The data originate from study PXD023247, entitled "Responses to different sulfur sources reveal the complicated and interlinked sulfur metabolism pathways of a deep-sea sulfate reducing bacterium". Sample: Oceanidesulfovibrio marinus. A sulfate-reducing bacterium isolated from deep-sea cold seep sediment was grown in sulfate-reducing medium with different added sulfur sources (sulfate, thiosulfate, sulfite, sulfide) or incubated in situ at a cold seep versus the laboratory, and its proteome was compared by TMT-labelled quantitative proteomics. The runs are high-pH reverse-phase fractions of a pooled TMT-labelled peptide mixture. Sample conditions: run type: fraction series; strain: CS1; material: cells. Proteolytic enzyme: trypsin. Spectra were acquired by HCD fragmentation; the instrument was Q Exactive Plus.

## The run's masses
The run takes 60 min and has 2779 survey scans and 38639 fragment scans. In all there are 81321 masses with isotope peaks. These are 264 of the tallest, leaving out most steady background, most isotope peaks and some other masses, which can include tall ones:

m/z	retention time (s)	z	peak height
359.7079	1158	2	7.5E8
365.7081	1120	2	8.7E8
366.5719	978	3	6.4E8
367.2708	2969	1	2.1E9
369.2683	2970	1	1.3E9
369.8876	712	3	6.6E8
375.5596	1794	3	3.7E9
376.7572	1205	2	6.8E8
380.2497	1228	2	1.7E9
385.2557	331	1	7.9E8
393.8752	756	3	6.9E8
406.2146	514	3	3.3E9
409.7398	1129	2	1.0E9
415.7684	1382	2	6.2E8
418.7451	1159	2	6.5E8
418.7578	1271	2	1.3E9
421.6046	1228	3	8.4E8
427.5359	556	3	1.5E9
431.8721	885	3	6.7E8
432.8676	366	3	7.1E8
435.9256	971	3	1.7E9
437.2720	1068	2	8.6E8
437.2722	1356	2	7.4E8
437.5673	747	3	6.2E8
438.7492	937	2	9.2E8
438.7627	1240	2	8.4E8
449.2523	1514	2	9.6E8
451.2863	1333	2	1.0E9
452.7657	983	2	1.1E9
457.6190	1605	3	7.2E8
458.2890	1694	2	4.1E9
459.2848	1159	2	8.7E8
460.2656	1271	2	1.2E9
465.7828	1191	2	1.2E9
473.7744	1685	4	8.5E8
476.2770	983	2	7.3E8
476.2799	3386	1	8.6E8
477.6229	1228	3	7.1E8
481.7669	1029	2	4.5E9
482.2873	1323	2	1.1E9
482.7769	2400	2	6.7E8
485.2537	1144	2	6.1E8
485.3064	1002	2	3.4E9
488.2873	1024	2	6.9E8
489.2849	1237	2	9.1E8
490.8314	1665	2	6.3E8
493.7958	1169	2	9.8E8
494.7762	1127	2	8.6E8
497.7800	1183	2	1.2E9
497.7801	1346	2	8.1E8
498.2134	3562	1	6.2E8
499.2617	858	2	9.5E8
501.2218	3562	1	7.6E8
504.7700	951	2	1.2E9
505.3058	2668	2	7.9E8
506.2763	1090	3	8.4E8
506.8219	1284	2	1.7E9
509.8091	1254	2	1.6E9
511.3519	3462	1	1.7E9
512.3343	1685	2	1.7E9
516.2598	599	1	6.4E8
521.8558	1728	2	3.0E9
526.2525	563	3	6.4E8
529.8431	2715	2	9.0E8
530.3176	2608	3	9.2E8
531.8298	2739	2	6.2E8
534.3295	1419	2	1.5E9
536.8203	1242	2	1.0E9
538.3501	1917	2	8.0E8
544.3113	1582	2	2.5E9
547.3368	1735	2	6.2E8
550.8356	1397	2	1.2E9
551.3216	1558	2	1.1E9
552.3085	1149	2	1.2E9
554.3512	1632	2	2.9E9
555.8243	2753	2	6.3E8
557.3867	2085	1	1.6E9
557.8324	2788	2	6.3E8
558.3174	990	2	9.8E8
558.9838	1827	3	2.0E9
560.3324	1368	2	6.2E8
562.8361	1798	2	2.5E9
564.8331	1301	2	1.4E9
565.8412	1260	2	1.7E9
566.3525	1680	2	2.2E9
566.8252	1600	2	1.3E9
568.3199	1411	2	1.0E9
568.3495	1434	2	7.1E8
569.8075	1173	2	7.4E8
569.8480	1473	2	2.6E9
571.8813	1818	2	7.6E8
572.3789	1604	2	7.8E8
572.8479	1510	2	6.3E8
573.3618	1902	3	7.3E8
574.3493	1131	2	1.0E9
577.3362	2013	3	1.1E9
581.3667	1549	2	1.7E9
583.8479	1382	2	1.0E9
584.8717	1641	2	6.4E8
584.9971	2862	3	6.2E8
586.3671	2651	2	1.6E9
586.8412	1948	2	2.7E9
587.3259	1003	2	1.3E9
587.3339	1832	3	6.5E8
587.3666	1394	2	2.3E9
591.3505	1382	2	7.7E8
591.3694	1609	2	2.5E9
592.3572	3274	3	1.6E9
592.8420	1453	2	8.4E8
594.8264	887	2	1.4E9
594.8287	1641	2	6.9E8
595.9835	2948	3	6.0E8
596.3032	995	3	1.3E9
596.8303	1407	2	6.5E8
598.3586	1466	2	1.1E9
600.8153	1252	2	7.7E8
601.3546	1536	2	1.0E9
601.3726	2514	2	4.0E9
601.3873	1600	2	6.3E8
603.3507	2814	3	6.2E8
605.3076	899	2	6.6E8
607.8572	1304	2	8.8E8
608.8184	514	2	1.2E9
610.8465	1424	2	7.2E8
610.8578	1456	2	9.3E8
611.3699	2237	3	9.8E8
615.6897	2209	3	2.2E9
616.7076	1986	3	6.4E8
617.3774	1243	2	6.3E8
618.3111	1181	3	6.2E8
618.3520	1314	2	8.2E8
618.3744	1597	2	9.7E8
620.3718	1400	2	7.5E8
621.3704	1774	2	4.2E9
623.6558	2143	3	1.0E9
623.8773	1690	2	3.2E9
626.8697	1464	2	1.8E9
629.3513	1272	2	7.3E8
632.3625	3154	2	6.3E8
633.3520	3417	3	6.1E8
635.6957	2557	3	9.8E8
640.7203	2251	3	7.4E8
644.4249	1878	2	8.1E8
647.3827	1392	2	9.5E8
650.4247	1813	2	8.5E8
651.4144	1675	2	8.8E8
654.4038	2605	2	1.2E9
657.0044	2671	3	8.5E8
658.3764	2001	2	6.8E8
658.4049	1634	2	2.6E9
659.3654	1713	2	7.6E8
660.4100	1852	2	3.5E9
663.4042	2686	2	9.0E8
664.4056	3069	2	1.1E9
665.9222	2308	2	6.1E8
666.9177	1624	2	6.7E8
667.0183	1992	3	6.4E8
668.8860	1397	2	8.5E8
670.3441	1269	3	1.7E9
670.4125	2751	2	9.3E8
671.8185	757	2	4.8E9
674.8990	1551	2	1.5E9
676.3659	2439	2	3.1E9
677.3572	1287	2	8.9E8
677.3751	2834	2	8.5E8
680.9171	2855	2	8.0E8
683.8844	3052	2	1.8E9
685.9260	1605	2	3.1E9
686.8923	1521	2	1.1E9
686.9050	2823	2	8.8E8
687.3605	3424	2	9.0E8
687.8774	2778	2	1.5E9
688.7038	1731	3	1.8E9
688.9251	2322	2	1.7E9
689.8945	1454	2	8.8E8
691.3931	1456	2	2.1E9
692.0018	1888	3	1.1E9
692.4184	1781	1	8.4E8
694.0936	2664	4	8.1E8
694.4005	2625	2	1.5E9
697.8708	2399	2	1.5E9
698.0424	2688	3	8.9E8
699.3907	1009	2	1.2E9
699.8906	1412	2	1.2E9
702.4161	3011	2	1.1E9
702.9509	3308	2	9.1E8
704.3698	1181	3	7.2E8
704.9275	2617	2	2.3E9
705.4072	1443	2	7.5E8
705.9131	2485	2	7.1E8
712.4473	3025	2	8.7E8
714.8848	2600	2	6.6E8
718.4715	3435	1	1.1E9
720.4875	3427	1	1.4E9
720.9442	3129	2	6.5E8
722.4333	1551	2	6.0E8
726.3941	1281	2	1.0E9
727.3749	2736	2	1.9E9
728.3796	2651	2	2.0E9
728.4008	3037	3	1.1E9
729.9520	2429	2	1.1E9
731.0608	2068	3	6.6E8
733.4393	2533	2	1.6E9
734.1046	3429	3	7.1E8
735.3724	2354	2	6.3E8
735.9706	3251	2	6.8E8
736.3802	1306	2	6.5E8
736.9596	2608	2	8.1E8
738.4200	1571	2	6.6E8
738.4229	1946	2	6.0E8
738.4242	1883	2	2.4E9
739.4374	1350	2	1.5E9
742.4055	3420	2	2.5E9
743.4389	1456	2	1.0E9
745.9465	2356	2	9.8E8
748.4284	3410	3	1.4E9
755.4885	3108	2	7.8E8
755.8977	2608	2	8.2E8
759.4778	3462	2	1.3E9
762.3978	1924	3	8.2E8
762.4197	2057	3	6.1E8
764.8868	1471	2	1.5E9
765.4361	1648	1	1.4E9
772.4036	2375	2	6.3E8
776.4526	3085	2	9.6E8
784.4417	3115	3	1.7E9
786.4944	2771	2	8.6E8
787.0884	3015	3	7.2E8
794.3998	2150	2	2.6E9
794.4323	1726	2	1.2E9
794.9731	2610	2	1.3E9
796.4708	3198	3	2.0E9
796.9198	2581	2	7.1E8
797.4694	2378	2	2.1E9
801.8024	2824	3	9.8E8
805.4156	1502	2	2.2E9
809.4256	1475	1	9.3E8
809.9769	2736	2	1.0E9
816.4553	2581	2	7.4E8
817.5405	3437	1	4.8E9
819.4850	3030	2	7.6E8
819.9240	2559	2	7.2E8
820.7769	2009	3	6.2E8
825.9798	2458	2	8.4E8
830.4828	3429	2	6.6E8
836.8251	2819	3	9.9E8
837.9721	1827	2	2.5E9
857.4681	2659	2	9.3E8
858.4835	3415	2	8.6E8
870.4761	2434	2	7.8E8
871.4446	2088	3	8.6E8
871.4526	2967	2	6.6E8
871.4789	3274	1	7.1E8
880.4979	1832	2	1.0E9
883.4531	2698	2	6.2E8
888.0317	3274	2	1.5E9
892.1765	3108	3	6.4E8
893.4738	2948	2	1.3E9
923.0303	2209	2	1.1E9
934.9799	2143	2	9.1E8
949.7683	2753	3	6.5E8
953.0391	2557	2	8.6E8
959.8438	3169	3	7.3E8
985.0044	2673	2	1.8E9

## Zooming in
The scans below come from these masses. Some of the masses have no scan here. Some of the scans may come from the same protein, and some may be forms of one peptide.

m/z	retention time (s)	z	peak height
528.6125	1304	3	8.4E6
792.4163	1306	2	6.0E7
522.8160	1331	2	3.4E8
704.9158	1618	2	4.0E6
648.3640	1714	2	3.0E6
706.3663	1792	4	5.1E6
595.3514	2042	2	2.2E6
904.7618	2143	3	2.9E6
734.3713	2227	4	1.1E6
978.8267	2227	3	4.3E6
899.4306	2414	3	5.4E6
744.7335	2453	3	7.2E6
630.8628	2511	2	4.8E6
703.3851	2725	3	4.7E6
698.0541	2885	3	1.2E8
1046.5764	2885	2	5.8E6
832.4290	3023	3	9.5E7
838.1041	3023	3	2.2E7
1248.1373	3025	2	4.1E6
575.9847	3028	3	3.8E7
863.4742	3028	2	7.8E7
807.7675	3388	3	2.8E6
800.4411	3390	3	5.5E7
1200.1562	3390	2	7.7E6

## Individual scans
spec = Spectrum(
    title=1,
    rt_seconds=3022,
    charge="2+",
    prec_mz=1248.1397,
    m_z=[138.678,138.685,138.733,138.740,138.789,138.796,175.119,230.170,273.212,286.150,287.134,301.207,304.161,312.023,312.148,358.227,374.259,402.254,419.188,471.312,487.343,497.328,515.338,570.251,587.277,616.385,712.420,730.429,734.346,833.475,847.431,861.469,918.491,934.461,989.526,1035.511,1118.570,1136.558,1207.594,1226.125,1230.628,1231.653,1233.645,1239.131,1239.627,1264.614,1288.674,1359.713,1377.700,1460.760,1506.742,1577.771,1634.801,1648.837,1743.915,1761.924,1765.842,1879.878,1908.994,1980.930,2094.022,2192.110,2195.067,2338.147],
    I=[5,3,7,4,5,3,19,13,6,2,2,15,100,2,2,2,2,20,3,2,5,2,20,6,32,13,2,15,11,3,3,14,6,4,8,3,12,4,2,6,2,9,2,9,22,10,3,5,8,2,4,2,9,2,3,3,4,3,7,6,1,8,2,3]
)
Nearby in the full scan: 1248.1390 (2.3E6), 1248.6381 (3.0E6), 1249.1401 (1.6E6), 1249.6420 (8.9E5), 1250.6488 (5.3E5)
Best match: [+229.1629]-ATITNMGAELGATTSLFPADER (secure, 99%)
Fragment annotation:
* 175.119 = y(1)
* 230.170 = whole tag
* 273.212 = a(1)
* 286.150 = y(2)-H2O
* 287.134 = y(2)-NH3
* 301.207 = b(1)
* 304.161 = y(2)
* 374.259 = a(2)
* 402.254 = b(2)
* 419.188 = y(3)
* 487.343 = a(3)
* 497.328 = b(3)-H2O
* 515.338 = b(3)
* 570.251 = y(5)-NH3
* 587.277 = y(5)
* 616.385 = b(4)
* 712.420 = b(5)-H2O
* 730.429 = b(5)
* 734.346 = y(6)
* 833.475 = a(6)
* 847.431 = y(7)
* 861.469 = b(6)
* 918.491 = b(7)
* 934.461 = y(8)
* 989.526 = b(8)
* 1035.511 = y(9)
* 1118.570 = b(9)
* 1136.558 = y(10)
* 1207.594 = y(11)
* 1231.653 = b(10)
* 1239.131 = p-H2O²⁺
* 1239.627 = p-NH3²⁺
* 1264.614 = y(12)
* 1288.674 = b(11)
* 1359.713 = b(12)
* 1377.700 = y(13)
* 1460.760 = b(13)
* 1506.742 = y(14)
* 1577.771 = y(15)
* 1634.801 = y(16)
* 1648.837 = b(15)
* 1743.915 = b(16)-H2O
* 1761.924 = b(16)
* 1765.842 = y(17)
* 1879.878 = y(18)
* 1908.994 = b(17)
* 1980.930 = y(19)
* 2094.022 = y(20)
* 2192.110 = b(20)
* 2195.067 = y(21)

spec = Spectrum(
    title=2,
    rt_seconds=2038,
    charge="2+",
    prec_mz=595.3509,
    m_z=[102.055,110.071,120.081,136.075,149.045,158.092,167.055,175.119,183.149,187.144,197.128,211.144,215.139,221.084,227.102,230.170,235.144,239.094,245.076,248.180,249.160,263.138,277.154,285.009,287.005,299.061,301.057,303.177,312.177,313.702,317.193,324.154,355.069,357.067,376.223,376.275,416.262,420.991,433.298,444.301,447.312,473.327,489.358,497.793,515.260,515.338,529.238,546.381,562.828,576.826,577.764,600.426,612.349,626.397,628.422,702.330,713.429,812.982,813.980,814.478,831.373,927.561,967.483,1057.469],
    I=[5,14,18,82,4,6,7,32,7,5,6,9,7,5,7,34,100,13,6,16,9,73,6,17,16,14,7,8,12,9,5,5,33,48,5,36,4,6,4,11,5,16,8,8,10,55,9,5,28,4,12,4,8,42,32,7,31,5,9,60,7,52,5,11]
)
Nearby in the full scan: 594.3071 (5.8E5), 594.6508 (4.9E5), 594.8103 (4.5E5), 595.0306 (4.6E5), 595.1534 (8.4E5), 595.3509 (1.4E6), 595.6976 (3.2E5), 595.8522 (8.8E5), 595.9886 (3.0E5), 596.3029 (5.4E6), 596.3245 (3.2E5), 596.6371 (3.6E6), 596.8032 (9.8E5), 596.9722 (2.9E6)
Best match: VYLTSPLVAAR (secure, 99%)
Fragment annotation:
* 136.075 = Y immonium
* 158.092 = y(1)-NH3
* 175.119 = y(1)
* 183.149 = internal PL-CO
* 187.144 = internal LT-CO
* 197.128 = internal LT-H2O
* 211.144 = internal PL
* 215.139 = internal LT
* 235.144 = a(2)
* 249.160 = internal YL-CO
* 263.138 = b(2)
* 277.154 = internal YL
* 313.702 = y(6)²⁺
* 317.193 = y(3)
* 376.223 = b(3)
* 416.262 = y(4)
* 626.397 = y(6)
* 713.429 = y(7)
* 814.478 = y(8)
* 927.561 = y(9)

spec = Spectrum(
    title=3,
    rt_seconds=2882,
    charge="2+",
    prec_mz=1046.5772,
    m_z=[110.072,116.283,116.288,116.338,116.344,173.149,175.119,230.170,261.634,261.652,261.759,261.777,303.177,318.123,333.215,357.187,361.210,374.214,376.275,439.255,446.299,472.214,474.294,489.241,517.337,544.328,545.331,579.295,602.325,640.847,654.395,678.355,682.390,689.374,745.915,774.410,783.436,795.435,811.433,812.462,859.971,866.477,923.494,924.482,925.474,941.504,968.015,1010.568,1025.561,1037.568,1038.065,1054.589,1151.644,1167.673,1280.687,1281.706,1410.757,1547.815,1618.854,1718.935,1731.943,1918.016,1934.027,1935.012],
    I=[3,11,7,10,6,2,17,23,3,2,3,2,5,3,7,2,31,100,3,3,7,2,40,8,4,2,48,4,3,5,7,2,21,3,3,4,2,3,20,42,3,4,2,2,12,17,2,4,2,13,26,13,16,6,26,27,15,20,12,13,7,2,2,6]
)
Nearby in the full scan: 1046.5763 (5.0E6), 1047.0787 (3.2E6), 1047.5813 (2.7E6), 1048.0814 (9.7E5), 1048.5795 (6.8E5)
Best match: [+229.1629]-MLAHENLIEPLLDAGAR (secure, 99%)
Fragment annotation:
* 110.072 = H immonium
* 175.119 = y(1)
* 230.170 = whole tag
* 303.177 = y(3)
* 333.215 = a(1)
* 357.187 = y(4)-NH3
* 361.210 = b(1)
* 374.214 = y(4)
* 439.255 = internal PLLD
* 446.299 = a(2)
* 472.214 = y(5)-NH3
* 474.294 = b(2)
* 489.241 = y(5)
* 517.337 = a(3)
* 545.331 = b(3)
* 602.325 = y(6)
* 640.847 = b(9)²⁺
* 654.395 = a(4)
* 682.390 = b(4)
* 689.374 = b(10)²⁺
* 745.915 = b(11)²⁺
* 774.410 = y(14)²⁺
* 783.436 = a(5)
* 795.435 = y(8)-NH3
* 811.433 = b(5)
* 812.462 = y(8)
* 859.971 = b(13)²⁺
* 866.477 = y(16)²⁺
* 923.494 = y(9)-H2O
* 924.482 = y(9)-NH3
* 925.474 = b(6)
* 941.504 = y(9)
* 1037.568 = p-H2O²⁺
* 1038.065 = p-NH3²⁺
* 1054.589 = y(10)
* 1151.644 = b(8)
* 1167.673 = y(11)
* 1280.687 = b(9)
* 1281.706 = y(12)
* 1410.757 = y(13)
* 1547.815 = y(14)
* 1618.854 = y(15)
* 1718.935 = b(13)
* 1731.943 = y(16)
* 1918.016 = b(16)

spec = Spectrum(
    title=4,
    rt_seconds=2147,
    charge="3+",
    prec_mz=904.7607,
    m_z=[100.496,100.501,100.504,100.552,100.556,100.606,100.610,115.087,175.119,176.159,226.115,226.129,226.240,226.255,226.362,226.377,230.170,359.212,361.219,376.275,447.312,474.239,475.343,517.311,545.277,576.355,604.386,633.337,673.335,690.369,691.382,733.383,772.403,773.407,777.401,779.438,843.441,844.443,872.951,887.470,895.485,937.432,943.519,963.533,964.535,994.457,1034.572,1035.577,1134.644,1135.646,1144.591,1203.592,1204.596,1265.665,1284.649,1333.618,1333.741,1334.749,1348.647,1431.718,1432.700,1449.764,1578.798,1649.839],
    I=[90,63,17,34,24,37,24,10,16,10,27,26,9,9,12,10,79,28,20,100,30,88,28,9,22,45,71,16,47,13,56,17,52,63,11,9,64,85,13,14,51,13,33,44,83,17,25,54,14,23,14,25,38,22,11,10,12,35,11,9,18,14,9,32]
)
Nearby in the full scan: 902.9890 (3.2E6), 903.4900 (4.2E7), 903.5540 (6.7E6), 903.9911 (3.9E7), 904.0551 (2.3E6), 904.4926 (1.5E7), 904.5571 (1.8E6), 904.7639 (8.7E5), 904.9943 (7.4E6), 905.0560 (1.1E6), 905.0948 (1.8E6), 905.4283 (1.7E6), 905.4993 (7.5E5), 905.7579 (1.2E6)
Best match: [+229.1629]-M[+15.9949]LEASC[+57.0215]GPC[+57.0215]IGM[+15.9949]GGSPISEGVSVR (probable, 90%)
Fragment annotation:
* 175.119 = y(1)
* 230.170 = whole tag
* 361.219 = y(3)
* 517.311 = y(5)
* 690.369 = b(4)
* 733.383 = y(7)
* 777.401 = b(5)
* 937.432 = b(6)
* 943.519 = y(9)
* 994.457 = b(7)
* 1144.591 = y(12)
* 1284.649 = y(14)-CH4SO
* 1348.647 = y(14)
Likely also present: [+229.1629]-EDAQVAPFDEVK[+229.1629] (2+), giving y(1) 376.275, b(2) 474.239, y(2) 475.343, b(3) 545.277, y(3) 604.386, b(4) 673.335, b(5) 772.403, b(6) 843.441, y(6) 963.533, y(7) 1034.572

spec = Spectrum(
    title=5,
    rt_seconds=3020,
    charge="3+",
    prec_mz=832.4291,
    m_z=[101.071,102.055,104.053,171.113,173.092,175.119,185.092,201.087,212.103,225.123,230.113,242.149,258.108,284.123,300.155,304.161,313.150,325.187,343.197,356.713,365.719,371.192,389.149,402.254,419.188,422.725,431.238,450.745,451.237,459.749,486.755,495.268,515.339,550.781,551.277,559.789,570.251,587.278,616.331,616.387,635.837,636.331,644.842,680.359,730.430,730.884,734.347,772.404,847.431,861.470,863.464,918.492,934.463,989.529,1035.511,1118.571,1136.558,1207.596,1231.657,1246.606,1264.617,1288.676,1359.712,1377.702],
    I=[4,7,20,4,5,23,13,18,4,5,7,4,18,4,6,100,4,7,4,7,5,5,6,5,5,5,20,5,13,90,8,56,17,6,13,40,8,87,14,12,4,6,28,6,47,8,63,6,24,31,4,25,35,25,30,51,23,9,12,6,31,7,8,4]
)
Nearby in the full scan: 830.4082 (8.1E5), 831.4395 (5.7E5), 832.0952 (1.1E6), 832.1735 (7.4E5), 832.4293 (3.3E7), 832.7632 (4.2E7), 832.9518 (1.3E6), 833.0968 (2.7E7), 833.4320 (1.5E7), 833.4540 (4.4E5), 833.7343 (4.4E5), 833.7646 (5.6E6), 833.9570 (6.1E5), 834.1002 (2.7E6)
The same neutral mass as scan 1, in a different charge state and at about the same time. The peaks in common include that scan's y(6), y(7), y(8), y(9), y(10), y(11), y(12) and y(13).
Best match: [+229.1629]-ATITNMGAELGATTSLFPADER (secure, 99%)
Fragment annotation:
* 102.055 = E immonium
* 104.053 = M immonium
* 171.113 = internal LG
* 173.092 = internal AT
* 175.119 = y(1)
* 201.087 = internal AE
* 212.103 = internal GAT-H2O
* 230.113 = internal GAT
* 242.149 = internal LGA
* 258.108 = internal GAE
* 284.123 = internal PAD
* 300.155 = internal ELG
* 304.161 = y(2)
* 343.197 = internal LGAT
* 371.192 = internal GAEL
* 389.149 = internal MGAE
* 402.254 = b(2)
* 419.188 = y(3)
* 515.339 = b(3)
* 570.251 = y(5)-NH3
* 587.278 = y(5)
* 616.387 = b(4)
* 730.430 = b(5)
* 734.347 = y(6)
* 847.431 = y(7)
* 861.470 = b(6)
* 918.492 = b(7)
* 934.463 = y(8)
* 989.529 = b(8)
* 1035.511 = y(9)
* 1118.571 = b(9)
* 1136.558 = y(10)
* 1207.596 = y(11)
* 1231.657 = b(10)
* 1246.606 = y(12)-H2O
* 1264.617 = y(12)
* 1288.676 = b(11)
* 1359.712 = b(12)
* 1377.702 = y(13)

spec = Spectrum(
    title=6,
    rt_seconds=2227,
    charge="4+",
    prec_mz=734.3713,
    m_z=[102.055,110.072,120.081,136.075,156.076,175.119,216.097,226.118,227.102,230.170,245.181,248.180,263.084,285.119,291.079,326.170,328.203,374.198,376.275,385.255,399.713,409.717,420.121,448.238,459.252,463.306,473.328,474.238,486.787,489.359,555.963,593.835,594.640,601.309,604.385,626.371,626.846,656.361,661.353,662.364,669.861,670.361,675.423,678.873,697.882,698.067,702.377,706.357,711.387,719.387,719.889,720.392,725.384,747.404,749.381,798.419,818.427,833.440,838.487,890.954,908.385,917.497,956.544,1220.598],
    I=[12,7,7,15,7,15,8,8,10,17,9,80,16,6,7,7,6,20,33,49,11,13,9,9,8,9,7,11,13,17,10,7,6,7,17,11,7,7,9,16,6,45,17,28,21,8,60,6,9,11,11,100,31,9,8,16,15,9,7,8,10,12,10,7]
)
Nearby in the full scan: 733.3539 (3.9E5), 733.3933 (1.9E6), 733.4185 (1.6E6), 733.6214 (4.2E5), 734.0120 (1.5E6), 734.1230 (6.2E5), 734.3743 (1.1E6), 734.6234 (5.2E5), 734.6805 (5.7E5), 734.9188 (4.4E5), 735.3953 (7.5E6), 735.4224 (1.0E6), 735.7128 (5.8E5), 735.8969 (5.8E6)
Best match: [+229.1629]-ELAGM[+15.9949]AVSQSAIGSC[+57.0215]TNSSYADLK[+229.1629] (probable, 90%)
Fragment annotation:
* 102.055 = E immonium
* 136.075 = Y immonium
* 230.170 = whole tag
* 245.181 = y(2)²⁺
* 376.275 = y(1)
* 489.359 = y(2)
* 604.385 = y(3)
* 675.423 = y(4)
* 818.427 = b(6)
* 838.487 = y(5)
* 917.497 = b(7)

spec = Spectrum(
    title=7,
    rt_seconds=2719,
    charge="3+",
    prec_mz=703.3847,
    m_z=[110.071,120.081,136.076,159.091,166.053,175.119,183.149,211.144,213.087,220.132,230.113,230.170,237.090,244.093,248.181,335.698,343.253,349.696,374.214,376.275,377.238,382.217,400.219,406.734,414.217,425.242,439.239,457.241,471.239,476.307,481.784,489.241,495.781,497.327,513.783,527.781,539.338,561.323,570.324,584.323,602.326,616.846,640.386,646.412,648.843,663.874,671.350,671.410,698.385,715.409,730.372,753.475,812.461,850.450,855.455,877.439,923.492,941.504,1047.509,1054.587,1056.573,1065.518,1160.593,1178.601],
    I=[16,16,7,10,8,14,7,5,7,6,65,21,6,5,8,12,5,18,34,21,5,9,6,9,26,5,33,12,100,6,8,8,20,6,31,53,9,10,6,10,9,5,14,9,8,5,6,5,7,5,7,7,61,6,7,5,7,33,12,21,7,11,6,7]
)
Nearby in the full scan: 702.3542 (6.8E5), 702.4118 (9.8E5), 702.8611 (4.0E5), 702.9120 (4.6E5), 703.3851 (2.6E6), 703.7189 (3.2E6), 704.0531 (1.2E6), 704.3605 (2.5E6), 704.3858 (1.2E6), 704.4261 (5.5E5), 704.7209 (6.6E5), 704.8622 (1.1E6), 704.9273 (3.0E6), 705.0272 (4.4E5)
Relative to scan 3, the neutral mass is about 15.99 Da heavier. The peaks in common include that scan's y(1), y(4), y(5), y(6), y(8), y(9) and y(10). Moved by the same mass, divided by the ion's charge: that scan's b(3) to 561.323, b(4) to 698.385, b(9)²⁺ to 648.843.
Best match: [+229.1629]-M[+15.9949]LAHENLIEPLLDAGAR (secure, 99%)
Fragment annotation:
* 110.071 = H immonium
* 175.119 = y(1)
* 183.149 = internal PL-CO
* 211.144 = internal PL
* 230.170 = whole tag
* 244.093 = internal EN
* 349.696 = b(4)²⁺
* 374.214 = y(4)
* 406.734 = y(8)²⁺
* 414.217 = b(5)²⁺
* 471.239 = b(6)²⁺
* 489.241 = y(5)
* 497.327 = b(3)-CH4SO
* 527.781 = b(7)²⁺
* 561.323 = b(3)
* 584.323 = b(8)²⁺
* 602.326 = y(6)
* 648.843 = b(9)²⁺
* 698.385 = b(4)
* 715.409 = y(7)
* 812.461 = y(8)
* 923.492 = y(9)-H2O
* 941.504 = y(9)
* 1054.587 = y(10)

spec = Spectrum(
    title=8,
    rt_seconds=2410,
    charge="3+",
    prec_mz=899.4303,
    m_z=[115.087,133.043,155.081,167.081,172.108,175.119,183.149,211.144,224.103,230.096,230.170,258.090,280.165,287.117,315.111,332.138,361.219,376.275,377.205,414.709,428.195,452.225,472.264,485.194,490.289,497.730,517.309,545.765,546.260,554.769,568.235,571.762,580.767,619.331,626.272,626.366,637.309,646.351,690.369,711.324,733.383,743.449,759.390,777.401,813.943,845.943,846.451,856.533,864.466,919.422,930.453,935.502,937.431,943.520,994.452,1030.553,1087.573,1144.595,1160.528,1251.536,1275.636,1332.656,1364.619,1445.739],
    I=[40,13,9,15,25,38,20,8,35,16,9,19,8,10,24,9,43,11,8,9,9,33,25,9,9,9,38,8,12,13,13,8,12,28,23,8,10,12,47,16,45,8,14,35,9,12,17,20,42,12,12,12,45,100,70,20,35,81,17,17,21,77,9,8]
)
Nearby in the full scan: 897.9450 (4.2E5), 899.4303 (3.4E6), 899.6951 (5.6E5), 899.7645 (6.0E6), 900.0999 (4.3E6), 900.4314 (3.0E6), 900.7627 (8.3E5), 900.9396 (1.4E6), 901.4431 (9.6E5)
Compared with scan 4, the neutral mass is about 15.99 Da lighter. Shared peaks include that scan's b(6), b(7), y(1), y(3), y(5), y(7), y(9) and y(12). Moved by the same mass: that scan's y(14) to 1332.656.
Best match: [+229.1629]-M[+15.9949]LEASC[+57.0215]GPC[+57.0215]IGMGGSPISEGVSVR (secure, 99%)
Fragment annotation:
* 133.043 = C(cam) immonium
* 155.081 = internal GP
* 172.108 = y(3)-H2O²⁺
* 175.119 = y(1)
* 183.149 = internal PI-CO
* 211.144 = internal PI
* 230.096 = internal PC[+57.0215]-CO
* 230.170 = whole tag
* 258.090 = internal PC[+57.0215]
* 315.111 = internal C[+57.0215]GP
* 361.219 = y(3)
* 377.205 = b(1)
* 428.195 = internal GPC[+57.0215]I
* 472.264 = y(9)²⁺
* 490.289 = b(2)
* 517.309 = y(5)
* 619.331 = b(3)
* 646.351 = y(6)
* 690.369 = b(4)
* 733.383 = y(7)
* 759.390 = b(5)-H2O
* 777.401 = b(5)
* 919.422 = b(6)-H2O
* 930.453 = b(7)-CH4SO
* 937.431 = b(6)
* 943.520 = y(9)
* 994.452 = b(7)
* 1030.553 = y(10)
* 1087.573 = y(11)
* 1144.595 = y(12)
* 1251.536 = b(9)
* 1275.636 = y(13)
* 1332.656 = y(14)
* 1364.619 = b(10)
* 1445.739 = y(15)

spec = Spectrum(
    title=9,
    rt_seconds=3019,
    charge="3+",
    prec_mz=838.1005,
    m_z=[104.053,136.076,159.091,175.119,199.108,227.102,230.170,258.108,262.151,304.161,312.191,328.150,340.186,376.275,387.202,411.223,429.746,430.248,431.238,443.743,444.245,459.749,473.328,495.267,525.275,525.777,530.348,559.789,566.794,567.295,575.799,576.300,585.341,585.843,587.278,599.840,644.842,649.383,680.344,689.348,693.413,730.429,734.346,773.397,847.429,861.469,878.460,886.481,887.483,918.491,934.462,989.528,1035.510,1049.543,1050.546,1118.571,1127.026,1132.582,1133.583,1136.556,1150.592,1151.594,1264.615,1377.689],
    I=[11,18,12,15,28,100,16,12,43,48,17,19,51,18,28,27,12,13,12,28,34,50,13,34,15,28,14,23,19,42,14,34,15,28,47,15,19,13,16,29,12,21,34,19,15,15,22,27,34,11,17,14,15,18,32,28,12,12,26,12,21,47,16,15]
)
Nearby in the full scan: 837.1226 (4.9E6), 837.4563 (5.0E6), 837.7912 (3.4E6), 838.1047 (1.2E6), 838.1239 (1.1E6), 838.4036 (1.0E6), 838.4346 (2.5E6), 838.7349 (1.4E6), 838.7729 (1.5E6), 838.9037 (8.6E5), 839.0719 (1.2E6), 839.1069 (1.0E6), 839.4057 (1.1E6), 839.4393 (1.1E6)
Best match: [+229.1629]-ATITNM[+15.9949]GAELGATTSLFPADER via the M+1 peak (probable, 90%)
Fragment annotation:
* 104.053 = M immonium
* 175.119 = y(1)
* 230.170 = whole tag
* 258.108 = internal GAE
* 304.161 = y(2)
* 587.278 = y(5)
* 680.344 = y(13)-H2O²⁺
* 689.348 = y(13)²⁺
* 730.429 = b(5)
* 734.346 = y(6)
* 847.429 = y(7)
* 934.462 = y(8)
* 1035.510 = y(9)
* 1136.556 = y(10)
* 1264.615 = y(12)
* 1377.689 = y(13)

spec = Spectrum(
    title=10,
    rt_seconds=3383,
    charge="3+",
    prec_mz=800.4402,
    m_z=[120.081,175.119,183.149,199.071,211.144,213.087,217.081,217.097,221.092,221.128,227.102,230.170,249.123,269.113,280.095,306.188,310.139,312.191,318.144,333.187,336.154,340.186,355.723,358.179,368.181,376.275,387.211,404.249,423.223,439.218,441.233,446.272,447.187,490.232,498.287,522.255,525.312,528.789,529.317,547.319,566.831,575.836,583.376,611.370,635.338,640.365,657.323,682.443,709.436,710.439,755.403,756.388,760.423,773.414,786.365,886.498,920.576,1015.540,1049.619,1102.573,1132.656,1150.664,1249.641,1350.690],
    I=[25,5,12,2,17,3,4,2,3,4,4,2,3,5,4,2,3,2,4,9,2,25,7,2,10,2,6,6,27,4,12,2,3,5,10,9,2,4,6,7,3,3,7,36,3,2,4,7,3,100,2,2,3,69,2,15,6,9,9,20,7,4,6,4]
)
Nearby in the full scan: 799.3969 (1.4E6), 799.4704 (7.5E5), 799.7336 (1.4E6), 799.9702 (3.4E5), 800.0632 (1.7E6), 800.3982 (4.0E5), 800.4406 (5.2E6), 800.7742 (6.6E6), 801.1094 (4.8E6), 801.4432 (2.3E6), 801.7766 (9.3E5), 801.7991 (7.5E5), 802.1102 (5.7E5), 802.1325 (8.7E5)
Best match: [+229.1629]-GPNIVPLETFSELPETIGTR (secure, 99%)
Fragment annotation:
* 120.081 = F immonium
* 175.119 = y(1)
* 183.149 = internal PL-CO
* 199.071 = internal SE-H2O
* 211.144 = internal PL
* 217.081 = internal SE
* 221.128 = internal TF-CO
* 227.102 = internal PE
* 230.170 = whole tag
* 249.123 = internal TF
* 318.144 = internal TFS-H2O
* 333.187 = y(3)
* 336.154 = internal TFS
* 340.186 = internal PLE
* 387.211 = y(7)²⁺
* 441.233 = internal PLET
* 446.272 = y(4)
* 498.287 = b(3)
* 547.319 = y(5)
* 583.376 = a(4)
* 611.370 = b(4)
* 682.443 = a(5)
* 710.439 = b(5)
* 755.403 = y(7)-H2O
* 756.388 = y(7)-NH3
* 773.414 = y(7)
* 886.498 = y(8)
* 920.576 = b(7)
* 1015.540 = y(9)
* 1049.619 = b(8)
* 1102.573 = y(10)
* 1132.656 = b(9)-H2O
* 1150.664 = b(9)
* 1249.641 = y(11)
* 1350.690 = y(12)

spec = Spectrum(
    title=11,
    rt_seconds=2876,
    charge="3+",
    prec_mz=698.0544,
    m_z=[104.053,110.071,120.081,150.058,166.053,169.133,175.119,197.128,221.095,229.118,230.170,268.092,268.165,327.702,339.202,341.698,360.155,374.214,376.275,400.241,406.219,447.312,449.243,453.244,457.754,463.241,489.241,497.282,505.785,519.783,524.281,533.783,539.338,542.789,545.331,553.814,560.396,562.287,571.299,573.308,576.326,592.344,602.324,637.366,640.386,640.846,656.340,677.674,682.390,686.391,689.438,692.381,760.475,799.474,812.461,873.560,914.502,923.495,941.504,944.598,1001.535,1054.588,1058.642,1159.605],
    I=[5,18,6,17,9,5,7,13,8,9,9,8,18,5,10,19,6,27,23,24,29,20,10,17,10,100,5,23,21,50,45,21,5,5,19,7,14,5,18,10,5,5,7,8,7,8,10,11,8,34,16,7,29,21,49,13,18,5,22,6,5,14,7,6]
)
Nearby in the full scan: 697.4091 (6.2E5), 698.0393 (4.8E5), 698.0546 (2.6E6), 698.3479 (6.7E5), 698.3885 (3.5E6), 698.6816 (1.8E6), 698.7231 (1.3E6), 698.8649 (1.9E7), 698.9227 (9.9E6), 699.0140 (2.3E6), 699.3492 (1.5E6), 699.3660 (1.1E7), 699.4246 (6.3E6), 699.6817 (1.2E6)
The same neutral mass as scan 3, in a different charge state and at about the same time. The peaks in common include scan 3's b(9)²⁺, y(1), y(4), y(5), y(6), y(8), y(9) and y(10).
Best match: [+229.1629]-MLAHENLIEPLLDAGAR (secure, 99%)
Fragment annotation:
* 104.053 = M immonium
* 110.071 = H immonium
* 175.119 = y(1)
* 229.118 = internal LD
* 230.170 = whole tag
* 341.698 = b(4)²⁺
* 374.214 = y(4)
* 406.219 = b(5)²⁺
* 463.241 = b(6)²⁺
* 489.241 = y(5)
* 519.783 = b(7)²⁺
* 545.331 = b(3)
* 576.326 = b(8)²⁺
* 602.324 = y(6)
* 640.846 = b(9)²⁺
* 682.390 = b(4)
* 692.381 = p-NH3³⁺
* 812.461 = y(8)
* 923.495 = y(9)-H2O
* 941.504 = y(9)
* 1054.588 = y(10)

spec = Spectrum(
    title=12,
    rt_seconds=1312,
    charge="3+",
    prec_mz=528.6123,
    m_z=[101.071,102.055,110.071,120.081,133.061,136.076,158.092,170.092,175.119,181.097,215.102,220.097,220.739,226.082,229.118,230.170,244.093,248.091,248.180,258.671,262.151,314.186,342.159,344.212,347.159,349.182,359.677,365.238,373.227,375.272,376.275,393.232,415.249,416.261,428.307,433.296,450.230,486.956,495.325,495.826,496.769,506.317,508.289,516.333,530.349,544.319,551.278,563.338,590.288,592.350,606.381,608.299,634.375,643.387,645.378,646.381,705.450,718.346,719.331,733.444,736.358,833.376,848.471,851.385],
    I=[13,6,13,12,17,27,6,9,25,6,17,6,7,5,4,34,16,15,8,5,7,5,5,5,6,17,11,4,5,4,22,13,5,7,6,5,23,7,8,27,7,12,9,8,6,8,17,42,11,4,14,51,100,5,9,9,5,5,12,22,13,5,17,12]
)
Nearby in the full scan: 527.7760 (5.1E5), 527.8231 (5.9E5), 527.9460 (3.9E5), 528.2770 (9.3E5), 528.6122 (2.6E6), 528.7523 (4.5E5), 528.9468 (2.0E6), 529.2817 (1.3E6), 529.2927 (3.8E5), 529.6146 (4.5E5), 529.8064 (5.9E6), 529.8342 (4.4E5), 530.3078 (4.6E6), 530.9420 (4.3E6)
Best match: [+229.1629]-YIGAVDQGTTSSR (secure, 99%)
Fragment annotation:
* 101.071 = Q immonium
* 136.076 = Y immonium
* 158.092 = y(1)-NH3
* 175.119 = y(1)
* 215.102 = internal VD
* 230.170 = whole tag
* 244.093 = internal DQ
* 262.151 = y(2)
* 349.182 = y(3)
* 359.677 = y(7)-H2O²⁺
* 365.238 = a(1)
* 393.232 = b(1)
* 450.230 = y(4)
* 506.317 = b(2)
* 551.278 = y(5)
* 563.338 = b(3)
* 590.288 = y(6)-H2O
* 606.381 = a(4)
* 608.299 = y(6)
* 634.375 = b(4)
* 705.450 = a(5)
* 718.346 = y(7)-H2O
* 719.331 = y(7)-NH3
* 733.444 = b(5)
* 736.358 = y(7)
* 833.376 = y(8)-H2O
* 848.471 = b(6)
* 851.385 = y(8)

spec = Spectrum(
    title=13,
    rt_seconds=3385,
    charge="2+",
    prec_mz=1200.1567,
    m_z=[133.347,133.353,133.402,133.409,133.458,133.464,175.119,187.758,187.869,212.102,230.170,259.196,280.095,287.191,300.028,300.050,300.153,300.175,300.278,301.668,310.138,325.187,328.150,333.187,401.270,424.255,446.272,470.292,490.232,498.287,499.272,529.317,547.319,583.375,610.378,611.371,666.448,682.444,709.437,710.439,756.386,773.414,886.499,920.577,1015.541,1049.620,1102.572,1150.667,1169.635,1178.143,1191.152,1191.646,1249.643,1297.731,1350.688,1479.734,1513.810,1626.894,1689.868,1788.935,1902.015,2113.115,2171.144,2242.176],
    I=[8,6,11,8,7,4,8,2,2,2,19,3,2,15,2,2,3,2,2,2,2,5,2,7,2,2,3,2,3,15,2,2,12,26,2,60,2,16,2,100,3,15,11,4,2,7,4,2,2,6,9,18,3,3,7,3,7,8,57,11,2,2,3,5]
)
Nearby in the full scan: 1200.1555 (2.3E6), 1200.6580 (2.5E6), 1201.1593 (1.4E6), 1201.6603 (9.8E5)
The same neutral mass as scan 10, at another charge and at about the same time. Shared peaks include that scan's y(4), y(5), y(7), y(8), y(9), y(10), y(11) and y(12).
Best match: [+229.1629]-GPNIVPLETFSELPETIGTR (secure, 99%)
Fragment annotation:
* 175.119 = y(1)
* 212.102 = internal PN
* 230.170 = whole tag
* 259.196 = a(1)
* 287.191 = b(1)
* 310.138 = internal PET-H2O
* 325.187 = internal PNI
* 328.150 = internal PET
* 333.187 = y(3)
* 424.255 = internal PNIV
* 446.272 = y(4)
* 470.292 = a(3)
* 498.287 = b(3)
* 547.319 = y(5)
* 583.375 = a(4)
* 611.371 = b(4)
* 682.444 = a(5)
* 710.439 = b(5)
* 756.386 = y(7)-NH3
* 773.414 = y(7)
* 886.499 = y(8)
* 920.577 = b(7)
* 1015.541 = y(9)
* 1049.620 = b(8)
* 1102.572 = y(10)
* 1150.667 = b(9)
* 1191.152 = p-H2O²⁺
* 1191.646 = p-NH3²⁺
* 1249.643 = y(11)
* 1297.731 = b(10)
* 1350.688 = y(12)
* 1479.734 = y(13)
* 1513.810 = b(12)
* 1626.894 = b(13)
* 1689.868 = y(15)
* 1788.935 = y(16)
* 1902.015 = y(17)
* 2113.115 = y(19)

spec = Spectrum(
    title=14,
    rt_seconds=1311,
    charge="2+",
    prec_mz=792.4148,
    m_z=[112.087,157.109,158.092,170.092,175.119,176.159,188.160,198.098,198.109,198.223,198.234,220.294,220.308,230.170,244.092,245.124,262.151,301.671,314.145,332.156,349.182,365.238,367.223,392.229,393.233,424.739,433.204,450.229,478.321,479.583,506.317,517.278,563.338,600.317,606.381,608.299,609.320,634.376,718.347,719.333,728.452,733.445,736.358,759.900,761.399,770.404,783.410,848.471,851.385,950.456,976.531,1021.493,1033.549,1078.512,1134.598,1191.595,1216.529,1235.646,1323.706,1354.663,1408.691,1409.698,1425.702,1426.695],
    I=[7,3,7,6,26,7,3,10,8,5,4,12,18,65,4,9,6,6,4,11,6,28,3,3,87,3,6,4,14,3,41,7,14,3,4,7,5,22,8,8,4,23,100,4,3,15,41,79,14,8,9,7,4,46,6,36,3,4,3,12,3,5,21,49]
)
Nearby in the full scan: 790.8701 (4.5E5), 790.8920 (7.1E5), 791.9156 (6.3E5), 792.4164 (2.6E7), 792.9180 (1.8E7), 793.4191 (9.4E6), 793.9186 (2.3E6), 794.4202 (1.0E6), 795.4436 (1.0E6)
Same neutral mass as scan 12, at another charge and at about the same time. The peaks in common include that scan's b(6), y(1), y(2), y(3), y(4), y(6), y(7) and y(8).
Best match: [+229.1629]-YIGAVDQGTTSSR (secure, 99%)
Fragment annotation:
* 112.087 = R-NH3 immonium
* 157.109 = y(1)-H2O
* 158.092 = y(1)-NH3
* 175.119 = y(1)
* 230.170 = whole tag
* 244.092 = internal DQ
* 245.124 = y(2)-NH3
* 262.151 = y(2)
* 332.156 = y(3)-NH3
* 349.182 = y(3)
* 365.238 = a(1)
* 393.233 = b(1)
* 433.204 = y(4)-NH3
* 450.229 = y(4)
* 478.321 = a(2)
* 506.317 = b(2)
* 563.338 = b(3)
* 606.381 = a(4)
* 608.299 = y(6)
* 634.376 = b(4)
* 718.347 = y(7)-H2O
* 719.333 = y(7)-NH3
* 733.445 = b(5)
* 736.358 = y(7)
* 783.410 = p-H2O²⁺
* 848.471 = b(6)
* 851.385 = y(8)
* 950.456 = y(9)
* 976.531 = b(7)
* 1021.493 = y(10)
* 1033.549 = b(8)
* 1078.512 = y(11)
* 1134.598 = b(9)
* 1191.595 = y(12)
* 1235.646 = b(10)
* 1409.698 = b(12)

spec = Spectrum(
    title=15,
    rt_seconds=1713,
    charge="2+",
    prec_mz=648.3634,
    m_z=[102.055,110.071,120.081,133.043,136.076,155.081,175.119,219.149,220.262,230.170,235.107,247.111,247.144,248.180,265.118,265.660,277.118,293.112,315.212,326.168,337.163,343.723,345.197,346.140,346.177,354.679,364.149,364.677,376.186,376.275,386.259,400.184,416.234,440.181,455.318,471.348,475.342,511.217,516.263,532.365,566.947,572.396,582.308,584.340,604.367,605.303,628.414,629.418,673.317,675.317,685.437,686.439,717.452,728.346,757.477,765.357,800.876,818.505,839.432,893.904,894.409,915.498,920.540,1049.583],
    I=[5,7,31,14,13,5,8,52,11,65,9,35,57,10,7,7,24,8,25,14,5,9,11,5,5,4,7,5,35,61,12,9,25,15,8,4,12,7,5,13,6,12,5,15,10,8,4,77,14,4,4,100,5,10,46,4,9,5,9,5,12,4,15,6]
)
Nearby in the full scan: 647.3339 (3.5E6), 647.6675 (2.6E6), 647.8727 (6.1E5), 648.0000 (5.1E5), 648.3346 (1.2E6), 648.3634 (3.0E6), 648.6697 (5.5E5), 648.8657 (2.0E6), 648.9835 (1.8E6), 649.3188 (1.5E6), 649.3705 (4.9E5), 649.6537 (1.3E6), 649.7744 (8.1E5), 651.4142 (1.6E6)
Best match: VFEYAGPGVK[+229.1629] (secure, 99%)
Fragment annotation:
* 102.055 = E immonium
* 120.081 = F immonium
* 136.076 = Y immonium
* 155.081 = internal GP
* 219.149 = a(2)
* 230.170 = whole tag
* 235.107 = internal YA
* 247.144 = b(2)
* 265.118 = internal EY-CO
* 277.118 = internal FE
* 293.112 = internal EY
* 343.723 = y(5)²⁺
* 346.140 = internal EYA-H2O
* 364.149 = internal EYA
* 376.186 = b(3)
* 376.275 = y(1)
* 440.181 = internal FEY
* 475.342 = y(2)
* 511.217 = internal FEYA
* 532.365 = y(3)
* 629.418 = y(4)
* 686.439 = y(5)
* 757.477 = y(6)
* 920.540 = y(7)
* 1049.583 = y(8)

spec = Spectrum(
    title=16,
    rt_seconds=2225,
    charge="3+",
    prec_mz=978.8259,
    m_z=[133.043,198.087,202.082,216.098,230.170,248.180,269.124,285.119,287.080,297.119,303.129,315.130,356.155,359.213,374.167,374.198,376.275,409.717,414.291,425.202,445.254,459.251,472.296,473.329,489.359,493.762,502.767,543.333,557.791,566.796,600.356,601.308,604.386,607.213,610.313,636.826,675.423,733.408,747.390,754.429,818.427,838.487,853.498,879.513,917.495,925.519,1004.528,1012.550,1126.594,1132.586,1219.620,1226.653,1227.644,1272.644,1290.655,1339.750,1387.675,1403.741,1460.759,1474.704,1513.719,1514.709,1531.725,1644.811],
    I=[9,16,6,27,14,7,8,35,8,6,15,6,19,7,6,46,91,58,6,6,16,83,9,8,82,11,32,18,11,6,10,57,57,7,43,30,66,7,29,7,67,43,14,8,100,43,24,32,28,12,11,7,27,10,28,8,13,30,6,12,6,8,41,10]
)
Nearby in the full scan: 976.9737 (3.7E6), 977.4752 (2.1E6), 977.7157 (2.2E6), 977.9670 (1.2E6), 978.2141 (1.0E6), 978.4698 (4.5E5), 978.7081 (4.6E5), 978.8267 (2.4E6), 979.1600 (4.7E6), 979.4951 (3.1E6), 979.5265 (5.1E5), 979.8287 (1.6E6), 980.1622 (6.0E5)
Same neutral mass as scan 6, in a different charge state and at about the same time. Shared peaks include scan 6's b(6), b(7), y(1), y(2), y(3), y(4) and y(5).
Best match: [+229.1629]-ELAGM[+15.9949]AVSQSAIGSC[+57.0215]TNSSYADLK[+229.1629] (secure, 99%)
Fragment annotation:
* 133.043 = C(cam) immonium
* 198.087 = internal SQ-H2O
* 202.082 = internal NS
* 216.098 = internal SQ
* 230.170 = whole tag
* 285.119 = internal SQS-H2O
* 303.129 = internal SQS
* 359.213 = b(1)
* 374.167 = internal SQSA
* 376.275 = y(1)
* 472.296 = b(2)
* 489.359 = y(2)
* 543.333 = b(3)
* 600.356 = b(4)
* 604.386 = y(3)
* 675.423 = y(4)
* 747.390 = b(5)
* 754.429 = b(6)-CH4SO
* 818.427 = b(6)
* 838.487 = y(5)
* 853.498 = b(7)-CH4SO
* 917.495 = b(7)
* 925.519 = y(6)
* 1004.528 = b(8)
* 1012.550 = y(7)
* 1126.594 = y(8)
* 1132.586 = b(9)
* 1219.620 = b(10)
* 1226.653 = b(11)-CH4SO
* 1227.644 = y(9)
* 1272.644 = b(11)-H2O
* 1290.655 = b(11)
* 1387.675 = y(10)
* 1403.741 = b(12)
* 1460.759 = b(13)
* 1474.704 = y(11)
* 1513.719 = y(12)-H2O
* 1514.709 = y(12)-NH3
* 1531.725 = y(12)
* 1644.811 = y(13)

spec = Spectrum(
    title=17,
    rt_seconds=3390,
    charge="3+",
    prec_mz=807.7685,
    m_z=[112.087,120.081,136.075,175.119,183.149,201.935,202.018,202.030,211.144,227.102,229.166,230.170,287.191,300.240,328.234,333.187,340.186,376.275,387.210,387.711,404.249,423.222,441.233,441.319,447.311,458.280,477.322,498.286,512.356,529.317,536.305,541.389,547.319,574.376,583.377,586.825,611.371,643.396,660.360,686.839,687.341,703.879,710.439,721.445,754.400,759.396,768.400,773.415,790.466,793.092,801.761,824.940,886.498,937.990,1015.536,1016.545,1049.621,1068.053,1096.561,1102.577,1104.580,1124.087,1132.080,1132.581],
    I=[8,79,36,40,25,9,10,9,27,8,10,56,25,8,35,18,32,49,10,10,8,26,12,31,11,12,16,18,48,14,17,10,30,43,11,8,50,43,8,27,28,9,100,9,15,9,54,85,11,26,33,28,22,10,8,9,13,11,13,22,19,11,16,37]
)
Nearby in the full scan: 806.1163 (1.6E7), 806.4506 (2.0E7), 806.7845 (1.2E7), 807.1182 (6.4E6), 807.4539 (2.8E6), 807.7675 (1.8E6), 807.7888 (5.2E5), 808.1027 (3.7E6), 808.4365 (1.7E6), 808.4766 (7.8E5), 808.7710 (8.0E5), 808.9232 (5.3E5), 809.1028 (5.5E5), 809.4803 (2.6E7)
Best match: no confident match

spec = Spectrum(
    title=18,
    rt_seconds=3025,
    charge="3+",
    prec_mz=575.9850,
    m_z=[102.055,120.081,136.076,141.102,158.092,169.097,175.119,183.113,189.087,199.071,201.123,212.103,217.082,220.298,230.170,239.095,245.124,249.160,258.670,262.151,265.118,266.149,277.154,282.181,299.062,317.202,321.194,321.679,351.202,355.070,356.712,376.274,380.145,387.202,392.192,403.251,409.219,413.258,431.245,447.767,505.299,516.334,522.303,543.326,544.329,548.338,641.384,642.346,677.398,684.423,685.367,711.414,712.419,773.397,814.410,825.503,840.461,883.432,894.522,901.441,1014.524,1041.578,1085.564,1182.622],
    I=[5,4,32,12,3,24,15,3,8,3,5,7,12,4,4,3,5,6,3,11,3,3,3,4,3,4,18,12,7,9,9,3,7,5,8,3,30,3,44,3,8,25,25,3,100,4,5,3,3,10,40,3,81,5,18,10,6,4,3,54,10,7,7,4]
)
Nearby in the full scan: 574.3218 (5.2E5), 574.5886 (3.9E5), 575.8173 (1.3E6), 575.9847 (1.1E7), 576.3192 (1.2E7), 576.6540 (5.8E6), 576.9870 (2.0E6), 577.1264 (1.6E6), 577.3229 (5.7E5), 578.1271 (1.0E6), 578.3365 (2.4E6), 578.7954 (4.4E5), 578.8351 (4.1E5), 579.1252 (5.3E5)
Best match: [+229.1629]-SNIPAISEYIFSR (secure, 99%)
Fragment annotation:
* 102.055 = E immonium
* 120.081 = F immonium
* 136.076 = Y immonium
* 141.102 = internal PA-CO
* 158.092 = y(1)-NH3
* 169.097 = internal PA
* 175.119 = y(1)
* 183.113 = internal IS-H2O
* 189.087 = internal SE-CO
* 199.071 = internal SE-H2O
* 201.123 = internal IS
* 217.082 = internal SE
* 230.170 = whole tag
* 245.124 = y(2)-NH3
* 249.160 = internal YI-CO
* 262.151 = y(2)
* 277.154 = internal YI
* 282.181 = internal IPA
* 317.202 = b(1)
* 380.145 = internal SEY
* 392.192 = y(3)-NH3
* 403.251 = a(2)
* 409.219 = y(3)
* 431.245 = b(2)
* 516.334 = a(3)
* 522.303 = y(4)
* 544.329 = b(3)
* 641.384 = b(4)
* 684.423 = a(5)
* 685.367 = y(5)
* 712.419 = b(5)
* 814.410 = y(6)
* 825.503 = b(6)
* 883.432 = y(7)-H2O
* 894.522 = b(7)-H2O
* 901.441 = y(7)
* 1014.524 = y(8)
* 1041.578 = b(8)
* 1085.564 = y(9)
* 1182.622 = y(10)

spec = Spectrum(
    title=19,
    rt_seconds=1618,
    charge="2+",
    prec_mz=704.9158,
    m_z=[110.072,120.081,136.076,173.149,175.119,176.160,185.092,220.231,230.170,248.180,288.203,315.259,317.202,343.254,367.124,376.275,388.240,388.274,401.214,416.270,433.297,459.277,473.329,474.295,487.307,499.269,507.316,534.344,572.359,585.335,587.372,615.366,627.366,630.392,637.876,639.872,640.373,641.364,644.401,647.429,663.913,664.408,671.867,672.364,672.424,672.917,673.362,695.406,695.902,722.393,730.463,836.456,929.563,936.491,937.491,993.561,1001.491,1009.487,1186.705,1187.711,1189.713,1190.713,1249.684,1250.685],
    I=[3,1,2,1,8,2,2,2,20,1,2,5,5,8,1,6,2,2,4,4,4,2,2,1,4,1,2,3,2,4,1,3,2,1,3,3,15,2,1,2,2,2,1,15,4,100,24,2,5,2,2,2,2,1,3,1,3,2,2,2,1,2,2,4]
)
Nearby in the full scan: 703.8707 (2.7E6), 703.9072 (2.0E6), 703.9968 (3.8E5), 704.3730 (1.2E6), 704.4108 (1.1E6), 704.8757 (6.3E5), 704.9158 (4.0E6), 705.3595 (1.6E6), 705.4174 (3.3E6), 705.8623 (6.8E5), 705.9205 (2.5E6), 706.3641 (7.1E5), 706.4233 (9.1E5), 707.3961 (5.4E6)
Best match: [+229.1629]-SVAQM[+15.9949]LTGK[+229.1629] (probable, 90%)
Fragment annotation:
* 230.170 = whole tag
* 317.202 = b(1)
* 376.275 = y(1)
* 388.274 = a(2)
* 416.270 = b(2)
* 433.297 = y(2)
* 487.307 = b(3)
* 534.344 = y(3)
* 587.372 = a(4)
* 615.366 = b(4)
* 647.429 = y(4)
* 672.917 = p-CH4SO²⁺
* 695.902 = p-H2O²⁺
* 730.463 = y(5)-CH4SO
* 929.563 = y(7)-CH4SO
* 993.561 = y(7)

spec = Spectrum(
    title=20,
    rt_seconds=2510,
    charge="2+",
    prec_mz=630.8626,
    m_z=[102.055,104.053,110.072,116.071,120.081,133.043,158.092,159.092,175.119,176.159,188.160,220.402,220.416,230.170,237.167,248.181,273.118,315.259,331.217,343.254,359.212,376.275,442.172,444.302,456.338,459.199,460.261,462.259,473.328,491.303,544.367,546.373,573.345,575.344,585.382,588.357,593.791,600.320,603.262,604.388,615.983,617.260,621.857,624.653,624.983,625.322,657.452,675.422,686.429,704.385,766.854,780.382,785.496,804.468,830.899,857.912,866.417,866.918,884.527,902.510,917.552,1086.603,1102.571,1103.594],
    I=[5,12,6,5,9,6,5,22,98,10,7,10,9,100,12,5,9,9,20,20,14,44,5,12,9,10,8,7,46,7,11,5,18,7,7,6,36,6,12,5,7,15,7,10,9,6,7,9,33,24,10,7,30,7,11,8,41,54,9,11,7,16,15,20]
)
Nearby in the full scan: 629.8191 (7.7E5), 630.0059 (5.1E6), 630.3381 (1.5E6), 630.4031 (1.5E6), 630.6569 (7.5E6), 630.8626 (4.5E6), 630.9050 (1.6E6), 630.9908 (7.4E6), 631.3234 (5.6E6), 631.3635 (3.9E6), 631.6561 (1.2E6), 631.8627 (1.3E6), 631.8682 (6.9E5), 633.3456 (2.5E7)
Best match: [+229.1629]-ETLLVWDR (secure, 99%)
Fragment annotation:
* 102.055 = E immonium
* 158.092 = y(1)-NH3
* 159.092 = W immonium
* 175.119 = y(1)
* 230.170 = whole tag
* 273.118 = y(2)-NH3
* 331.217 = a(1)
* 359.212 = b(1)
* 459.199 = y(3)-NH3
* 460.261 = b(2)
* 573.345 = b(3)
* 621.857 = p-H2O²⁺
* 686.429 = b(4)
* 785.496 = b(5)
* 902.510 = y(7)
* 1086.603 = b(7)
Likely also present: [+229.1629]-LIEALDK[+229.1629] (2+), giving y(1) 376.275, b(2) 456.338, y(2) 491.303, b(3) 585.382, y(3) 604.388, y(4) 675.422, y(5) 804.468, b(6) 884.527, y(6) 917.552

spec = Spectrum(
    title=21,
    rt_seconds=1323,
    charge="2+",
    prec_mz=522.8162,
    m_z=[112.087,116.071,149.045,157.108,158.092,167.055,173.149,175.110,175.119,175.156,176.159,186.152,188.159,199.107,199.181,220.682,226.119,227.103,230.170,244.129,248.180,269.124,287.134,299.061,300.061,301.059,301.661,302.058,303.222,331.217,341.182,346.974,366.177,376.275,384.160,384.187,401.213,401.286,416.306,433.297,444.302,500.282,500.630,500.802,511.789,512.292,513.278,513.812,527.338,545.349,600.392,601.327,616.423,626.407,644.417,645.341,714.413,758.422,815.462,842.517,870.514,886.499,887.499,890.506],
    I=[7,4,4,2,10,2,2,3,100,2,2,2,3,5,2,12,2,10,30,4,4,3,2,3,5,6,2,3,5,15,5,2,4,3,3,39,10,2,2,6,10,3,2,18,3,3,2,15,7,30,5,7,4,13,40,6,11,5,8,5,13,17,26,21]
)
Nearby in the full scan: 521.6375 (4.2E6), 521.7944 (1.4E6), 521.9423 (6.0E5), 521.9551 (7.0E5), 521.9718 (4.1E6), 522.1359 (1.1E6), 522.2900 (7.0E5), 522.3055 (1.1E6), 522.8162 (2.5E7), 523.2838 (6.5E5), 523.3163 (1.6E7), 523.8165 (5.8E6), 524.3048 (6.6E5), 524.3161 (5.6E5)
Best match: [+229.1629]-TLTVPER (favoured, 75%)
Fragment annotation:
* 112.087 = R-NH3 immonium
* 157.108 = y(1)-H2O
* 158.092 = y(1)-NH3
* 175.119 = y(1)
* 199.107 = internal PE-CO
* 227.103 = internal PE
* 230.170 = whole tag
* 287.134 = y(2)-NH3
* 303.222 = a(1)
* 331.217 = b(1)
* 384.187 = y(3)-NH3
* 401.213 = y(3)
* 416.306 = a(2)
* 444.302 = b(2)
* 500.282 = y(4)
* 513.812 = p-H2O²⁺
* 527.338 = b(3)-H2O
* 545.349 = b(3)
* 601.327 = y(5)
* 616.423 = a(4)
* 626.407 = b(4)-H2O
* 644.417 = b(4)
* 714.413 = y(6)
* 842.517 = a(6)
* 870.514 = b(6)

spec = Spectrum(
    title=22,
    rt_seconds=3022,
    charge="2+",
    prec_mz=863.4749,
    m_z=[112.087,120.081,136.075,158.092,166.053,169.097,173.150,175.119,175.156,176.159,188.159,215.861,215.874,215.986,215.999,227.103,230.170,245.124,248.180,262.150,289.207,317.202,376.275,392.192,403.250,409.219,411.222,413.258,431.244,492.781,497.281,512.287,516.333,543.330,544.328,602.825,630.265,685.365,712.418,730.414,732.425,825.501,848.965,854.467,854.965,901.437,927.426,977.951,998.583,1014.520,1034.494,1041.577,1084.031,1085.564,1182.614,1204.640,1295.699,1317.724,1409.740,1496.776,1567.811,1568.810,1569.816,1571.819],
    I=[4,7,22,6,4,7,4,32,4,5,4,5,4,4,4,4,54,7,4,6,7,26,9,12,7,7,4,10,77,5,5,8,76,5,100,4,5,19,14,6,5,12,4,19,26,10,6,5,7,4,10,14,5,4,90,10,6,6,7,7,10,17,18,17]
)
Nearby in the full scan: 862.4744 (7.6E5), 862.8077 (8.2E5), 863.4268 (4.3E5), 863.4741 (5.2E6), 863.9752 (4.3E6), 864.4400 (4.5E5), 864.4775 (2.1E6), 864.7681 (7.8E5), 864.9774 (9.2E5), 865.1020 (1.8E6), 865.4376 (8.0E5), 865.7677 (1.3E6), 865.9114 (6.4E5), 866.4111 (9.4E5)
The same neutral mass as scan 18, in a different charge state and at about the same time. Shared peaks include that scan's y(1), y(2), y(3), y(5), y(7), y(8), y(9) and y(10).
Best match: [+229.1629]-SNIPAISEYIFSR (secure, 99%)
Fragment annotation:
* 112.087 = R-NH3 immonium
* 120.081 = F immonium
* 136.075 = Y immonium
* 158.092 = y(1)-NH3
* 169.097 = internal PA
* 175.119 = y(1)
* 230.170 = whole tag
* 245.124 = y(2)-NH3
* 262.150 = y(2)
* 289.207 = a(1)
* 317.202 = b(1)
* 392.192 = y(3)-NH3
* 403.250 = a(2)
* 409.219 = y(3)
* 431.244 = b(2)
* 516.333 = a(3)
* 544.328 = b(3)
* 685.365 = y(5)
* 712.418 = b(5)
* 825.501 = b(6)
* 854.467 = p-H2O²⁺
* 854.965 = p-NH3²⁺
* 901.437 = y(7)
* 1014.520 = y(8)
* 1041.577 = b(8)
* 1085.564 = y(9)
* 1182.614 = y(10)
* 1204.640 = b(9)
* 1295.699 = y(11)
* 1317.724 = b(10)
* 1409.740 = y(12)

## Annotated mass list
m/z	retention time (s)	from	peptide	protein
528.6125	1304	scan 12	[+229.1629]-YIGAVDQGTTSSR	glpK
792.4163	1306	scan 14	[+229.1629]-YIGAVDQGTTSSR	glpK
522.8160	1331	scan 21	[+229.1629]-TLTVPER (uncertain)	Aconitate hydratase A (A0ABX6NHU3), if the peptide is right
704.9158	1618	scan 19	[+229.1629]-SVAQM[+15.9949]LTGK[+229.1629]	Aconitate hydratase A (A0ABX6NHU3)
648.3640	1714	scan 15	VFEYAGPGVK[+229.1629]	Aconitate hydratase A (A0ABX6NHU3)
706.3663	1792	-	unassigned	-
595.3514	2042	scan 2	VYLTSPLVAAR	Aconitate hydratase A (A0ABX6NHU3)
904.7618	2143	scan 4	[+229.1629]-M[+15.9949]LEASC[+57.0215]GPC[+57.0215]IGM[+15.9949]GGSPISEGVSVR	Aconitate hydratase A (A0ABX6NHU3)
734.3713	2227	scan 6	[+229.1629]-ELAGM[+15.9949]AVSQSAIGSC[+57.0215]TNSSYADLK[+229.1629]	Aconitate hydratase A (A0ABX6NHU3)
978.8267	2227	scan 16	[+229.1629]-ELAGM[+15.9949]AVSQSAIGSC[+57.0215]TNSSYADLK[+229.1629]	Aconitate hydratase A (A0ABX6NHU3)
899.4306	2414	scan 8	[+229.1629]-M[+15.9949]LEASC[+57.0215]GPC[+57.0215]IGMGGSPISEGVSVR	Aconitate hydratase A (A0ABX6NHU3)
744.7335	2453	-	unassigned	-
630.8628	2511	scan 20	[+229.1629]-ETLLVWDR	glpK
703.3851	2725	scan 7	[+229.1629]-M[+15.9949]LAHENLIEPLLDAGAR	Aconitate hydratase A (A0ABX6NHU3)
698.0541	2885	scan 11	[+229.1629]-MLAHENLIEPLLDAGAR	Aconitate hydratase A (A0ABX6NHU3)
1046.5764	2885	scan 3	[+229.1629]-MLAHENLIEPLLDAGAR	Aconitate hydratase A (A0ABX6NHU3)
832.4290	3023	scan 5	[+229.1629]-ATITNMGAELGATTSLFPADER	Aconitate hydratase A (A0ABX6NHU3)
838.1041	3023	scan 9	[+229.1629]-ATITNM[+15.9949]GAELGATTSLFPADER via the M+1 peak	Aconitate hydratase A (A0ABX6NHU3)
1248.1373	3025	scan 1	[+229.1629]-ATITNMGAELGATTSLFPADER	Aconitate hydratase A (A0ABX6NHU3)
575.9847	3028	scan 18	[+229.1629]-SNIPAISEYIFSR	Aconitate hydratase A (A0ABX6NHU3)
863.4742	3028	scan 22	[+229.1629]-SNIPAISEYIFSR	Aconitate hydratase A (A0ABX6NHU3)
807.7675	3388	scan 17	unassigned	-
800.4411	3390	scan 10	[+229.1629]-GPNIVPLETFSELPETIGTR	Aconitate hydratase A (A0ABX6NHU3)
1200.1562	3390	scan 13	[+229.1629]-GPNIVPLETFSELPETIGTR	Aconitate hydratase A (A0ABX6NHU3)

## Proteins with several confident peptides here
- Scans 1, 2, 3, 4, 5, 6, 7, 8, 9, 10, 11, 13, 15, 16, 18, 19 and 22: 9 peptides of Aconitate hydratase A (E8L03_09675, A0ABX6NHU3). These scans cover residues 193-202, 210-231, 285-317, 337-377, 394-404, 452-471 and 497-509 of its 649 residues. Scan 21 may belong here too.
- Scans 12, 14 and 20: 2 peptides of Glycerol kinase (glpK, A0A6P1ZDV8). These scans cover residues 4-16 and 83-90 of its 503 residues.